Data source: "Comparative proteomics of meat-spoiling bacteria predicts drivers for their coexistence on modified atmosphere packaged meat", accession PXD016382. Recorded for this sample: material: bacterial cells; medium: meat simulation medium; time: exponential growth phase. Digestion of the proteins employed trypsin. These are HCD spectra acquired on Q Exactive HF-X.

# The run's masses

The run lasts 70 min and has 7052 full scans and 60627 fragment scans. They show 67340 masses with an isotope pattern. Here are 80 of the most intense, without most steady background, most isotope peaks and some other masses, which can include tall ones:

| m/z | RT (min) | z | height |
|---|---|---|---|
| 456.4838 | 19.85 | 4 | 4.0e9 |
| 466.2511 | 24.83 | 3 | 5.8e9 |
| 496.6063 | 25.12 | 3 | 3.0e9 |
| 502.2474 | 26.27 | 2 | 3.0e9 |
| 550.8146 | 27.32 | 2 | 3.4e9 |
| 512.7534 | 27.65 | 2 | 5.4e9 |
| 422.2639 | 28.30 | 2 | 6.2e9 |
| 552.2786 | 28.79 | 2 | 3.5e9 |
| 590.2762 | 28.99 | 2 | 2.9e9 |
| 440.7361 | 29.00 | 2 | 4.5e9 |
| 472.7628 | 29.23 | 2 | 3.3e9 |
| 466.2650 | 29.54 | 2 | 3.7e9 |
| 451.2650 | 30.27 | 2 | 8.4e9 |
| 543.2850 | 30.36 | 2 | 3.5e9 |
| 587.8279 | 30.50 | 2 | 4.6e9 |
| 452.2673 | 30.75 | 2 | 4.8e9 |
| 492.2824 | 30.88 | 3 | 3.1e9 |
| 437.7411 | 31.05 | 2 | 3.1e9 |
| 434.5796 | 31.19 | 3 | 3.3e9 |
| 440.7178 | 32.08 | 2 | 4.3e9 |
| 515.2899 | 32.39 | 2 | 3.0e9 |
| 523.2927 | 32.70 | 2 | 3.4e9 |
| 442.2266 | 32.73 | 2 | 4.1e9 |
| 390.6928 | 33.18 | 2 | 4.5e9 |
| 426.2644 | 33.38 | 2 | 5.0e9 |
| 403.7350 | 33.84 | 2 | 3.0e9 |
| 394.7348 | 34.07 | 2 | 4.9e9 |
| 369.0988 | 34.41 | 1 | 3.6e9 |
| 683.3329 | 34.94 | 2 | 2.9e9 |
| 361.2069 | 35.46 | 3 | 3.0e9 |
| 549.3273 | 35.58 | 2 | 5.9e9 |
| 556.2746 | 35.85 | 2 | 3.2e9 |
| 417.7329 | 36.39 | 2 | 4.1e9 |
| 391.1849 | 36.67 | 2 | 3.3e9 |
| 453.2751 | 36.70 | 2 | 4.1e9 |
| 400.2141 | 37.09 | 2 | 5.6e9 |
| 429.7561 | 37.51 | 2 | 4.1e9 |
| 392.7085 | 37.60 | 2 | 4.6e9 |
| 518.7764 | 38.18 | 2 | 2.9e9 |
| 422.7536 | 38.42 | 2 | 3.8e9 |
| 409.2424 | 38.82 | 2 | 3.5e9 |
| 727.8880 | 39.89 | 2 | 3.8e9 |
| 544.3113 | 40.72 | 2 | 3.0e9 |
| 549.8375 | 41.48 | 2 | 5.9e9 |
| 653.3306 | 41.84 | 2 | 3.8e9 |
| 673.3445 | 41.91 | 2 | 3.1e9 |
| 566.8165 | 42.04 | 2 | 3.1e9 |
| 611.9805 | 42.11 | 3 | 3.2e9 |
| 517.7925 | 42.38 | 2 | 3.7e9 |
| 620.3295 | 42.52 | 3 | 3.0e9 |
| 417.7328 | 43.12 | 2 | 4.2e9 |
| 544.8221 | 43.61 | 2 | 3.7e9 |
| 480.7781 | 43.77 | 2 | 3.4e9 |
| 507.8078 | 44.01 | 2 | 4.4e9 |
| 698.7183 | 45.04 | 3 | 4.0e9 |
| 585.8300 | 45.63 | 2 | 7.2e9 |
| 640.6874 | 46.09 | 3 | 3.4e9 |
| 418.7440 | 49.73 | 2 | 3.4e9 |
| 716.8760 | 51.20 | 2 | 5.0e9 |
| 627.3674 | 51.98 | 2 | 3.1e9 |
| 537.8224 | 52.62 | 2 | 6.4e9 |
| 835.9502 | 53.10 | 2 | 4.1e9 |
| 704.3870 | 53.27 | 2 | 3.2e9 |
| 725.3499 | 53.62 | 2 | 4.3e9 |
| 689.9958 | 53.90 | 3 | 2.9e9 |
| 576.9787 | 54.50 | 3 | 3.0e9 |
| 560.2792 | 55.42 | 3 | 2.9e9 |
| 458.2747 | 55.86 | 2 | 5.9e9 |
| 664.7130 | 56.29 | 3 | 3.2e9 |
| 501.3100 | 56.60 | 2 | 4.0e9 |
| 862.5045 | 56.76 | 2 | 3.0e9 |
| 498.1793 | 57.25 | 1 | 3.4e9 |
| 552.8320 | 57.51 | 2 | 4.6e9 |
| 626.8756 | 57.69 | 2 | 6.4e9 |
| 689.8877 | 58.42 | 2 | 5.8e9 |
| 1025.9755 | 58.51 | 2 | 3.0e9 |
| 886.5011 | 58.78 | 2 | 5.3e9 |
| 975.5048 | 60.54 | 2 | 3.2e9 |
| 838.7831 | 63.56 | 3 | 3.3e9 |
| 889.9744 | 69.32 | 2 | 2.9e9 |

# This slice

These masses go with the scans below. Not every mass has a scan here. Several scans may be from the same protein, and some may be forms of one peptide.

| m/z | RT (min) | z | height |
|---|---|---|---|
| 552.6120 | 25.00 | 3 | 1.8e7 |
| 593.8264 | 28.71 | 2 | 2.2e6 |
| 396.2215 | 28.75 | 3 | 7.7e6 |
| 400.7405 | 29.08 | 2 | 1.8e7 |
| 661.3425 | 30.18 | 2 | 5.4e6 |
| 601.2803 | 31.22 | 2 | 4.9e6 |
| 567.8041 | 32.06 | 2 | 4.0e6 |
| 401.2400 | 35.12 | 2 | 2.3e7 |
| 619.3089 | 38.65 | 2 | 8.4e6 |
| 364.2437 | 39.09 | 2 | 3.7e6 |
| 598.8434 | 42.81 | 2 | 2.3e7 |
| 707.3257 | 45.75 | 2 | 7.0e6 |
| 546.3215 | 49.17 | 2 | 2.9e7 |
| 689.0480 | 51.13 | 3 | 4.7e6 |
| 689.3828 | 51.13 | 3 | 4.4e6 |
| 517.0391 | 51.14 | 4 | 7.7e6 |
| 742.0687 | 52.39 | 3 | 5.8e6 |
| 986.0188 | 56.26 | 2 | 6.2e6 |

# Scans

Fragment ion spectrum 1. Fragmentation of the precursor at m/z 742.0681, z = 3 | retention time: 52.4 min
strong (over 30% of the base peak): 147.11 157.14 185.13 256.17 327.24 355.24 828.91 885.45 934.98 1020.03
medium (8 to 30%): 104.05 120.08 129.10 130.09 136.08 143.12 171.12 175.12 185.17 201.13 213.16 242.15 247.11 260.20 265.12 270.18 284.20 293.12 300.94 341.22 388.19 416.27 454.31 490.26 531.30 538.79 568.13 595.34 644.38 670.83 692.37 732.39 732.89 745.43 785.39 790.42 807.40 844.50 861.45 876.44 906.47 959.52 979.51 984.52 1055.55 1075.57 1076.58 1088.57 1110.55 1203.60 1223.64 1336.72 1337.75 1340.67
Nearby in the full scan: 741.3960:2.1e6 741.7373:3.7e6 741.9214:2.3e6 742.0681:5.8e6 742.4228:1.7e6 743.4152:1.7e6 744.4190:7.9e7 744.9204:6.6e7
Ions assigned: nothing assigned
Likeliest peptide: none found

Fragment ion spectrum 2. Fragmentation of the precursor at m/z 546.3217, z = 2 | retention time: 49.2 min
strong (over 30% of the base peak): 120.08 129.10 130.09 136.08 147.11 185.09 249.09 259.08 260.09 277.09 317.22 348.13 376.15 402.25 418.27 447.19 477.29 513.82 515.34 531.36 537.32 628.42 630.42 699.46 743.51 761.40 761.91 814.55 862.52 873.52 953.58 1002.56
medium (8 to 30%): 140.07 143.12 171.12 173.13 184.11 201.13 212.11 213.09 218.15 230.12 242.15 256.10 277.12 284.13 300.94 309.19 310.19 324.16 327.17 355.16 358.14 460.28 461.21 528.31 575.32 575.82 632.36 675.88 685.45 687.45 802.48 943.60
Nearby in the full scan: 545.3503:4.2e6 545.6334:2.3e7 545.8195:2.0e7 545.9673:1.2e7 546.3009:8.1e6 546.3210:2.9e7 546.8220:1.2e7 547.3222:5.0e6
Ions assigned:
402.25 y4
515.34 y5
628.42 y6
699.46 y7
862.52 y8
230.12 b2
212.11 b2-18
213.09 b2-17
376.15 b3-17
447.19 b4-17
537.32 prec-18^2+
136.08 Imm-Y
Likeliest peptide: QTYAIIGLGR - 98%
From: TrkA family potassium uptake protein (KII88_00270, A0AB35FVY4)
Likely interfering peptide: M[+15.9949]EALVLTGIK/2 at m/z 545.82, with y1 147.11, b2 277.09, y3 317.22, b3 348.13, y4 418.27, b4 461.21, y5 531.36, y6 630.42, y7 743.51, y8 814.55, y9 943.60

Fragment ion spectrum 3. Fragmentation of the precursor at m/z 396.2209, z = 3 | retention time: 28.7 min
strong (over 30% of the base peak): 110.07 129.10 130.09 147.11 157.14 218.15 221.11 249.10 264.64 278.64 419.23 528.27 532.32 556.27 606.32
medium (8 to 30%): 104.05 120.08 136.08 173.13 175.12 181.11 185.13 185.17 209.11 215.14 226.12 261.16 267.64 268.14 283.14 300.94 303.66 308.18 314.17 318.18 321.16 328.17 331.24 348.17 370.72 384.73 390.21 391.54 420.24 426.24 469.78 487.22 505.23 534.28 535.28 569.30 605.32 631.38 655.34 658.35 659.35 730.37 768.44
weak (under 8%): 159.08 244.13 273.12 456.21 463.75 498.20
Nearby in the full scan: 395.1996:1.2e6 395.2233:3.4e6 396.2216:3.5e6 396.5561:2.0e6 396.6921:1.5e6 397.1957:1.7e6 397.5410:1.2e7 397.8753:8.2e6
Ions assigned:
147.11 y1
261.16 y2
318.18 y3
419.23 y4
532.32 y5
631.38 y6
384.73 y7^2+
420.24 y8^2+
469.78 y9^2+
249.10 b2
348.17 b3
556.27 b5
278.64 b5^2+
655.34 b6
328.17 b6^2+
463.75 b9^2+
129.10 y1-18
130.09 y1-17
244.13 y2-17
426.24 b8-18^2+
221.11 a2
528.27 a5
159.08 internal-TG
181.11 internal-AH-28
209.11 internal-AH
215.14 internal-IT
273.12 internal-TGN
308.18 internal-HVA
110.07 Imm-H
Likeliest peptide: [-17.0265]-QHVAHVITGNK - 99%
From: Winged helix-turn-helix transcriptional regulator (KII88_00370, A0AB35FW14)

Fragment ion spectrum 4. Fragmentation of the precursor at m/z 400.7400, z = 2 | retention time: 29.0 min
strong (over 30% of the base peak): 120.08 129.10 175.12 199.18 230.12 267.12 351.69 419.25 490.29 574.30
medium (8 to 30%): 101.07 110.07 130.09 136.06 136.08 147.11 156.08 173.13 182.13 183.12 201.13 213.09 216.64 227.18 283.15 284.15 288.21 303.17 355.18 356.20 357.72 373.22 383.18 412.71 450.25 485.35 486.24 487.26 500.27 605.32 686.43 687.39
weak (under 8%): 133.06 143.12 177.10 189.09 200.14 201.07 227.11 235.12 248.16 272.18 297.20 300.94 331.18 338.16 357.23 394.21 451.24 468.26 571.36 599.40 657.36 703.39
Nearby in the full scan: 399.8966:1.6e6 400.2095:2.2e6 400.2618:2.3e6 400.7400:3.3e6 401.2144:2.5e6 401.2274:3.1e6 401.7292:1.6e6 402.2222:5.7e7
Ions assigned:
175.12 y1
373.22 y3
574.30 y5
687.39 y6
227.18 b2
356.20 y3-17
199.18 a2
Likeliest peptide: LLSNPTR - 99%
From: Winged helix-turn-helix transcriptional regulator (KII88_00370, A0AB35FW14)

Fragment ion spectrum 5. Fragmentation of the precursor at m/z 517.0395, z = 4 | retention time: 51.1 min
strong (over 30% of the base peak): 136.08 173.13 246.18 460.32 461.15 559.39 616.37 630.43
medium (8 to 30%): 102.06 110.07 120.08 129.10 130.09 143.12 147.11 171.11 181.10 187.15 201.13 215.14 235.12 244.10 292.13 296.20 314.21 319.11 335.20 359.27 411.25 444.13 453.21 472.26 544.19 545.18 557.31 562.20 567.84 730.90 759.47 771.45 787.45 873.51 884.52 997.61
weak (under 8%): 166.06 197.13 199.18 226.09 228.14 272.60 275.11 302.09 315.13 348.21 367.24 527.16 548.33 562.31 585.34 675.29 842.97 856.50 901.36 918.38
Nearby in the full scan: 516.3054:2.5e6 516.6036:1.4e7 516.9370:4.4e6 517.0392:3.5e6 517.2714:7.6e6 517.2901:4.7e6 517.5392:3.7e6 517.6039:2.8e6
Ions assigned:
147.11 y1
335.20 y3
472.26 y4
585.34 y5
771.45 y7
884.52 y8
997.61 y9
567.84 y10^2+
616.37 y11^2+
411.25 y11^3+
730.90 y13^2+
787.45 y14^2+
201.13 b2
129.10 y1-18
130.09 y1-17
842.97 y15-17^2+
173.13 a2
296.20 internal-ILS-18
314.21 internal-ILS
348.21 internal-PHI
548.33 internal-PHILS
110.07 Imm-H
136.08 Imm-Y
Likeliest peptide: SLYQLNDPHILSVIHSTK - 99%
From: Winged helix-turn-helix transcriptional regulator (KII88_00370, A0AB35FW14)

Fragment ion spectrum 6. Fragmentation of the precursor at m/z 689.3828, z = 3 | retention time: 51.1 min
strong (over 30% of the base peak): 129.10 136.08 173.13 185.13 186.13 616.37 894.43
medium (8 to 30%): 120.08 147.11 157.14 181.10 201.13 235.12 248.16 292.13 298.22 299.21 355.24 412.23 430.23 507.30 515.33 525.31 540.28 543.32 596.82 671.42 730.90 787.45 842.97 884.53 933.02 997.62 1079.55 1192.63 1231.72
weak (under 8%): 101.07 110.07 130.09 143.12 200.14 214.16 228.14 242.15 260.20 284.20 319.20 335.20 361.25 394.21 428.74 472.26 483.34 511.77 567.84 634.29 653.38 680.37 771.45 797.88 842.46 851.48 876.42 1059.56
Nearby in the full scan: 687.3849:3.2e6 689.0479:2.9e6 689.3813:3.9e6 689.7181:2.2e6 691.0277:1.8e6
Ions assigned:
147.11 y1
248.16 y2
335.20 y3
472.26 y4
771.45 y7
884.53 y8
997.62 y9
567.84 y10^2+
1231.72 y11
616.37 y11^2+
730.90 y13^2+
787.45 y14^2+
851.48 y15^2+
933.02 y16^2+
201.13 b2
129.10 y1-18
130.09 y1-17
842.46 y15-18^2+
842.97 y15-17^2+
173.13 a2
101.07 Imm-Q
110.07 Imm-H
136.08 Imm-Y
Likeliest peptide: SLYQLNDPHILSVIHSTK via the M+1 peak - 99%
From: Winged helix-turn-helix transcriptional regulator (KII88_00370, A0AB35FW14)

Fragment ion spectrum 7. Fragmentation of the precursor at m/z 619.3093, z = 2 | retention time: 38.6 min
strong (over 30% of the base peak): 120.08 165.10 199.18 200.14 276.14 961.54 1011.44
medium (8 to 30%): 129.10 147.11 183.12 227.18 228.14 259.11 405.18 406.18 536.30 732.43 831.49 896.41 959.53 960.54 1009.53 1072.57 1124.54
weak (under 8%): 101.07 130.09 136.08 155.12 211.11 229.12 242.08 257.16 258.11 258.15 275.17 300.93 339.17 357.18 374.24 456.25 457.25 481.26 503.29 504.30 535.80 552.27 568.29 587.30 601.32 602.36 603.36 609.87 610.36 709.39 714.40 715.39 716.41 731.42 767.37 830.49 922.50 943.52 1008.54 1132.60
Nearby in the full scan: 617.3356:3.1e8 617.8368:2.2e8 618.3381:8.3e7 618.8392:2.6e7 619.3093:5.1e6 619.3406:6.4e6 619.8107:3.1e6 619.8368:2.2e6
Ions assigned:
147.11 y1
552.27 y4
767.37 y6
896.41 y7
1011.44 y8
1124.54 y9
227.18 b2
129.10 y1-18
130.09 y1-17
258.15 y2-18
199.18 a2
120.08 Imm-F
Likeliest peptide: IIDETNFEEK - 99%
From: PTS sugar transporter subunit IIB (KII88_00430, A0AB35FW15)

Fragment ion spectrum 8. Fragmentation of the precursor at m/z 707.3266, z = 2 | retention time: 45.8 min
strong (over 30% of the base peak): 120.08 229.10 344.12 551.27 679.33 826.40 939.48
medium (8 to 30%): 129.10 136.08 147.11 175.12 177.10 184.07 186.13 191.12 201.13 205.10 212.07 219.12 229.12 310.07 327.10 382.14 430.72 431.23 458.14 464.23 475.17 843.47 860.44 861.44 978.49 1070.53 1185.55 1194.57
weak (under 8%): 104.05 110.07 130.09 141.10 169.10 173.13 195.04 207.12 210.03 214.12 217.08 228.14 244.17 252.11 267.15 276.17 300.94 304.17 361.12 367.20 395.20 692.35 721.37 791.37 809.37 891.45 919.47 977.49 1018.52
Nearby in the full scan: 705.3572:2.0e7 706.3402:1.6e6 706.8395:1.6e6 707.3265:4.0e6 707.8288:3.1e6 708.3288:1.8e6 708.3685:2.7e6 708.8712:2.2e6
Ions assigned:
175.12 y1
276.17 y2
464.23 y4
551.27 y5
679.33 y6
826.40 y7
939.48 y8
1070.53 y9
1185.55 y10
229.10 b2
344.12 b3
475.17 b4
809.37 y7-17
212.07 b2-17
327.10 b3-17
458.14 b4-17
361.12 internal-NDM
104.05 Imm-M
120.08 Imm-F
Likeliest peptide: NNDMLFQSGMTR - 99%
From: Winged helix-turn-helix transcriptional regulator (KII88_00370, A0AB35FW14)

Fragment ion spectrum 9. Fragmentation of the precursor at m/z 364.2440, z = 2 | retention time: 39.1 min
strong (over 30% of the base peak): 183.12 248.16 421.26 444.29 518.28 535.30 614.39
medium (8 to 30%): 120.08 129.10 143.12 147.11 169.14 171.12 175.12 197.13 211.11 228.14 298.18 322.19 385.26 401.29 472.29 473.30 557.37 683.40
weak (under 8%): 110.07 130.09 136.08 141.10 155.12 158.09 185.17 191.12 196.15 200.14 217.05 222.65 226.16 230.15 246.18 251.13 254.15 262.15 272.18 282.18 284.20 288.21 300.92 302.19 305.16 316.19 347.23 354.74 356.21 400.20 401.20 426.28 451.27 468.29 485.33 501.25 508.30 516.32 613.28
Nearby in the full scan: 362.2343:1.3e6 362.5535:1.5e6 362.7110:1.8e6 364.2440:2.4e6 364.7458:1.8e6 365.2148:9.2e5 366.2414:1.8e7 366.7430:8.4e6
Ions assigned:
147.11 y1
248.16 y2
347.23 y3
444.29 y4
222.65 y4^2+
557.37 y5
614.39 y6
171.12 b2
284.20 b3
129.10 y1-18
130.09 y1-17
230.15 y2-18
426.28 y4-18
143.12 a2
298.18 internal-PVT
Likeliest peptide: LGIPVTK - 99%
From: PTS sugar transporter subunit IIB (KII88_00430, A0AB35FW15)

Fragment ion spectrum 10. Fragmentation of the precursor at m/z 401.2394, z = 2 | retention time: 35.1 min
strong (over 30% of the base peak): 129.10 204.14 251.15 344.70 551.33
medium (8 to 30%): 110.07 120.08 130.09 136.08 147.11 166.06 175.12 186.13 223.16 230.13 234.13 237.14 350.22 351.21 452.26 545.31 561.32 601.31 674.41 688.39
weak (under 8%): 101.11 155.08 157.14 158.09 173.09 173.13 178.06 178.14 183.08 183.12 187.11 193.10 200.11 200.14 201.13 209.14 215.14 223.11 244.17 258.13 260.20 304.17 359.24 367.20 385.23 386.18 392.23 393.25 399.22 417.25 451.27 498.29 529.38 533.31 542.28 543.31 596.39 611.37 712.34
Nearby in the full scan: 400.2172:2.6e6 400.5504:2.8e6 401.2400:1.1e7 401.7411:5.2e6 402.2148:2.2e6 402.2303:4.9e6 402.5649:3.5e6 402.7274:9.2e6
Ions assigned:
147.11 y1
204.14 y2
351.21 y3
452.26 y4
551.33 y5
688.39 y6
344.70 y6^2+
251.15 b2
350.22 b3
451.27 b4
129.10 y1-18
130.09 y1-17
186.13 y2-18
187.11 y2-17
533.31 y5-18
223.16 a2
392.23 prec-18^2+
173.13 internal-VT-28
183.12 internal-VT-18
201.13 internal-VT
209.14 internal-HV-28
237.14 internal-HV
101.11 Imm-K
110.07 Imm-H
120.08 Imm-F
Likeliest peptide: LHVTFGK - 99%
From: 3-hydroxyacyl-[acyl-carrier-protein] dehydratase FabZ (fabZ, A0AB35FXI3)

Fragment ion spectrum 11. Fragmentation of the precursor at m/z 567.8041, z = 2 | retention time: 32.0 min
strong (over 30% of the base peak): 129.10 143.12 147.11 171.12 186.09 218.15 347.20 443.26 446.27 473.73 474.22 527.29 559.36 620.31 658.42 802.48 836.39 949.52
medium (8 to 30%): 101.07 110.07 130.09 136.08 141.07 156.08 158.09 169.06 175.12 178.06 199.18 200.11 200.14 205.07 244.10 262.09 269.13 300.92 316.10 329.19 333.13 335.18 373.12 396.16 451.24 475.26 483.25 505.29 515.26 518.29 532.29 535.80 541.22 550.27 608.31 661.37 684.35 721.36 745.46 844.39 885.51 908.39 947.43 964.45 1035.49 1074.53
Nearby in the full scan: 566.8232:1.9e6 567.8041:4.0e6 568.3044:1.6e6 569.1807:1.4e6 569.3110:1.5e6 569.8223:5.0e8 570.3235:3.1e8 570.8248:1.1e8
Ions assigned:
147.11 y1
218.15 y2
347.20 y3
446.27 y4
559.36 y5
658.42 y6
745.46 y7
802.48 y8
949.52 y9
475.26 y9^2+
532.29 y10^2+
186.09 b2
333.13 b3
129.10 y1-18
130.09 y1-17
200.14 y2-18
329.19 y3-18
885.51 y9-64
443.26 y9-64^2+
169.06 b2-17
269.13 b3-64
316.10 b3-17
373.12 b4-17
158.09 a2
535.80 prec-64^2+
Likeliest peptide: ANM[+15.9949]GSVIVEAK - 99%
From: 3-hydroxyacyl-[acyl-carrier-protein] dehydratase FabZ (fabZ, A0AB35FXI3)

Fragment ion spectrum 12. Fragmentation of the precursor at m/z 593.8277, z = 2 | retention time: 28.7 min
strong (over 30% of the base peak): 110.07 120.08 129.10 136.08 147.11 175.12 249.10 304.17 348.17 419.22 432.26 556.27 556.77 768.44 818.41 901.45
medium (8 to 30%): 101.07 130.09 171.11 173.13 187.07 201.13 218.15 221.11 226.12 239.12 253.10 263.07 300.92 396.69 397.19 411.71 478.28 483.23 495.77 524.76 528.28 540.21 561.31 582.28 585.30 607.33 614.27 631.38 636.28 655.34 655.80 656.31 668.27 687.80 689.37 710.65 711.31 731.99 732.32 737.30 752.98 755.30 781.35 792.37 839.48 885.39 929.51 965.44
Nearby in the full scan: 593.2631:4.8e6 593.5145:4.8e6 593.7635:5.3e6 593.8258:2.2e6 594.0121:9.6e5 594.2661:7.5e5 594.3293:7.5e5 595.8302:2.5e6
Same neutral mass as scan 3, at another charge and at about the same time. Shared peaks include scan 3's b2, b3, b5, b6, y1 and y6.
Ions assigned:
147.11 y1
631.38 y6
839.48 y8
249.10 b2
348.17 b3
556.27 b5
655.34 b6
129.10 y1-18
130.09 y1-17
221.11 a2
528.28 a5
101.07 Imm-Q
110.07 Imm-H
Likeliest peptide: [-17.0265]-QHVAHVITGNK - 99%
From: Winged helix-turn-helix transcriptional regulator (KII88_00370, A0AB35FW14)
Likely interfering peptide: IGETHDGASQM[+15.9949]DFM[+15.9949]EQEKER/4 at m/z 593.26, with b2 171.11, y1 175.12, y2 304.17, y3 432.26, y4 561.31, y5 689.37, b8 781.35, y6 818.41, y7 965.44

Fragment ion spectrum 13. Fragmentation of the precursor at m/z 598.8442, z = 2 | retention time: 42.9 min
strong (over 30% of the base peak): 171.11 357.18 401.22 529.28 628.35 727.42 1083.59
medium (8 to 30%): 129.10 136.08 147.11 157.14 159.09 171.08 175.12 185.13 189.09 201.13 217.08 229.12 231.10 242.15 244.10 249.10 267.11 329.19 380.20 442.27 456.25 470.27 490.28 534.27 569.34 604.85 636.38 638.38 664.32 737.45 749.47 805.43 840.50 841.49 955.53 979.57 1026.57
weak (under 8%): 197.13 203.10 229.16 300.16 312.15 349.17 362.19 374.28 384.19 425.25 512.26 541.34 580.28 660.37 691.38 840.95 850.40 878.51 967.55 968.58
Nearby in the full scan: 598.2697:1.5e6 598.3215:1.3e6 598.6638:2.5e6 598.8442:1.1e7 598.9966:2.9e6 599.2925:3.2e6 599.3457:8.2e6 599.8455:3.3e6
Ions assigned:
175.12 y1
401.22 y3
529.28 y4
628.35 y5
727.42 y6
840.50 y7
955.53 y8
1026.57 y9
1083.59 y10
171.11 b2
242.15 b3
357.18 b4
470.27 b5
569.34 b6
384.19 y3-17
512.26 y4-17
329.19 a4
442.27 a5
541.34 a6
201.13 internal-DL-28
229.12 internal-DL
244.10 internal-GAD
300.16 internal-ADL
Likeliest peptide: IGADLVVQPER - 99%
From: TrkA family potassium uptake protein (KII88_00270, A0AB35FVY4)

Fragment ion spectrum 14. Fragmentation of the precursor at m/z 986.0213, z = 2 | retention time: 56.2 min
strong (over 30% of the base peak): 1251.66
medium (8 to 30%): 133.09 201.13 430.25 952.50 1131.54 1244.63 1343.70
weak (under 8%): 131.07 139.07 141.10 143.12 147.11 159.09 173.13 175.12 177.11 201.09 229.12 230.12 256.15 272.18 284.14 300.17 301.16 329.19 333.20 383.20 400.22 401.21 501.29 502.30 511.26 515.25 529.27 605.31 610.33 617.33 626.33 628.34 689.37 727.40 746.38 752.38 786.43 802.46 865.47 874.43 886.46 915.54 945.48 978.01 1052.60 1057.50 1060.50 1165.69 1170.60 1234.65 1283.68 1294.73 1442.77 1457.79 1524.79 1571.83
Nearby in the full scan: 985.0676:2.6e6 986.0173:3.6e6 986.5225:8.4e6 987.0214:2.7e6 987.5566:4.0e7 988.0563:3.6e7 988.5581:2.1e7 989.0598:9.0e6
Ions assigned:
175.12 y1
502.30 y4
617.33 y5
746.38 y6
874.43 y7
945.48 y8
1060.50 y9
1131.54 y10
1244.63 y11
1343.70 y12
1442.77 y13
229.12 b2
401.21 b4
529.27 b5
628.34 b6
727.40 b7
383.20 b4-18
511.26 b5-18
610.33 b6-18
201.13 a2
301.16 internal-ATQ
329.19 internal-TQV
400.22 internal-ATQV
Likeliest peptide: DIATQVVIADAQEDDVLR - 99%
From: TrkA family potassium uptake protein (KII88_00270, A0AB35FVY4)

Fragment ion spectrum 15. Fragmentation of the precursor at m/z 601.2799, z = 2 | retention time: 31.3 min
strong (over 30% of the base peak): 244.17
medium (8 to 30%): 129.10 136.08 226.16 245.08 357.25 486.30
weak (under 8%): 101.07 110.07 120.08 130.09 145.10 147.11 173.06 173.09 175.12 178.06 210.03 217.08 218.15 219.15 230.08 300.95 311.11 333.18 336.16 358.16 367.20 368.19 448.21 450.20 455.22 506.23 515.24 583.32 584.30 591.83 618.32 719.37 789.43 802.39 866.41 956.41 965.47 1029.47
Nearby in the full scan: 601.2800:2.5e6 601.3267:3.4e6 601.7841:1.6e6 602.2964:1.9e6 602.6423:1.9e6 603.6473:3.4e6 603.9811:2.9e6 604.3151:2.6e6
Ions assigned:
147.11 y1
218.15 y2
333.18 y3
448.21 y4
618.32 y6
719.37 y7
866.41 y8
1029.47 y9
515.24 y9^2+
173.09 b2
336.16 b3
129.10 y1-18
130.09 y1-17
965.47 y9-64
506.23 y9-18^2+
145.10 a2
136.08 Imm-Y
Likeliest peptide: TAYM[+15.9949]TGIDDAK - 99%
From: 3-hydroxyacyl-[acyl-carrier-protein] dehydratase FabZ (fabZ, A0AB35FXI3)

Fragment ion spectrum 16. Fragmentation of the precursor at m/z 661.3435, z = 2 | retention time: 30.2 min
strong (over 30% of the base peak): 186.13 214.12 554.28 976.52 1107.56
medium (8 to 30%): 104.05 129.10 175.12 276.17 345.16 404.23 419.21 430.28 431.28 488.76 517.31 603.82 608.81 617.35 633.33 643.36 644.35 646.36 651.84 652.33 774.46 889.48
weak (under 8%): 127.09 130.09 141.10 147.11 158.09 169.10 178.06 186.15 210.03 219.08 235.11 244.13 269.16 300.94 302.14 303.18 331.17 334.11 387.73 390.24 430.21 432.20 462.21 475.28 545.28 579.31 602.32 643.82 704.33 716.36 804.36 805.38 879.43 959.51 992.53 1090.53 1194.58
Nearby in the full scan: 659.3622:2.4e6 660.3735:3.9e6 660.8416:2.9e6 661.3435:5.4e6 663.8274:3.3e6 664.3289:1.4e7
Ions assigned:
175.12 y1
303.18 y2
404.23 y3
517.31 y4
646.36 y5
774.46 y6
387.73 y6^2+
889.48 y7
976.52 y8
488.76 y8^2+
1107.56 y9
554.28 y9^2+
603.82 y10^2+
214.12 b2
345.16 b3
432.20 b4
804.36 b7
158.09 y1-17
1090.53 y9-17
545.28 y9-18^2+
186.13 a2
651.84 prec-18^2+
652.33 prec-17^2+
219.08 internal-MS
244.13 internal-DK
331.17 internal-SDK
334.11 internal-MSD
462.21 internal-MSDK
104.05 Imm-M
Likeliest peptide: NVMSDKEITQR via the M+1 peak - 99%
From: PTS sugar transporter subunit IIB (KII88_00430, A0AB35FW15)

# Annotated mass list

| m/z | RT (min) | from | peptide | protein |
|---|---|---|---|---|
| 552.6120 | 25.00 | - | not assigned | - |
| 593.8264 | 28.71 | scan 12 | [-17.0265]-QHVAHVITGNK | Winged helix-turn-helix transcriptional regulator (A0AB35FW14) |
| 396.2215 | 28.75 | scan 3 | [-17.0265]-QHVAHVITGNK | Winged helix-turn-helix transcriptional regulator (A0AB35FW14) |
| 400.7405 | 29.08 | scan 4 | LLSNPTR | Winged helix-turn-helix transcriptional regulator (A0AB35FW14) |
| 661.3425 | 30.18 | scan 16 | NVMSDKEITQR via the M+1 peak | PTS sugar transporter subunit IIB (A0AB35FW15) |
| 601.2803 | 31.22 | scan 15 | TAYM[+15.9949]TGIDDAK | fabZ |
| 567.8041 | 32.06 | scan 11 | ANM[+15.9949]GSVIVEAK | fabZ |
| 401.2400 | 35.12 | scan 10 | LHVTFGK | fabZ |
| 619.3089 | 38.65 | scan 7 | IIDETNFEEK | PTS sugar transporter subunit IIB (A0AB35FW15) |
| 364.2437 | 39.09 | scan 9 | LGIPVTK | PTS sugar transporter subunit IIB (A0AB35FW15) |
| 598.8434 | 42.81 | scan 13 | IGADLVVQPER | TrkA family potassium uptake protein (A0AB35FVY4) |
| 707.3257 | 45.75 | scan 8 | NNDMLFQSGMTR | Winged helix-turn-helix transcriptional regulator (A0AB35FW14) |
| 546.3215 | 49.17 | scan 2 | QTYAIIGLGR | TrkA family potassium uptake protein (A0AB35FVY4) |
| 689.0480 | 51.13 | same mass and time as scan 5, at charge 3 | SLYQLNDPHILSVIHSTK | Winged helix-turn-helix transcriptional regulator (A0AB35FW14) |
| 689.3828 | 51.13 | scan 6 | SLYQLNDPHILSVIHSTK via the M+1 peak | Winged helix-turn-helix transcriptional regulator (A0AB35FW14) |
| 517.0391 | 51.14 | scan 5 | SLYQLNDPHILSVIHSTK | Winged helix-turn-helix transcriptional regulator (A0AB35FW14) |
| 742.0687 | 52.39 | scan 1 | not assigned | - |
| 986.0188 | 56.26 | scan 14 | DIATQVVIADAQEDDVLR | TrkA family potassium uptake protein (A0AB35FVY4) |

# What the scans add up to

- Scans 2, 13 and 14: 3 peptides of TrkA family potassium uptake protein (KII88_00270, A0AB35FVY4). These scans cover residues 3-12, 43-60 and 112-122 of its 220 residues.
- Scans 3, 4, 5, 6, 8 and 12: 4 peptides of Winged helix-turn-helix transcriptional regulator (KII88_00370, A0AB35FW14). These scans cover residues 4-15, 19-25 and 75-103 of its 107 residues.
- Scans 7, 9 and 16: 3 peptides of PTS sugar transporter subunit IIB (KII88_00430, A0AB35FW15). These scans cover residues 28-34 and 78-98 of its 101 residues.
- Scans 10, 11 and 15: 3 peptides of 3-hydroxyacyl-[acyl-carrier-protein] dehydratase FabZ (fabZ, A0AB35FXI3). These scans cover residues 84-94, 107-113 and 116-126 of its 148 residues.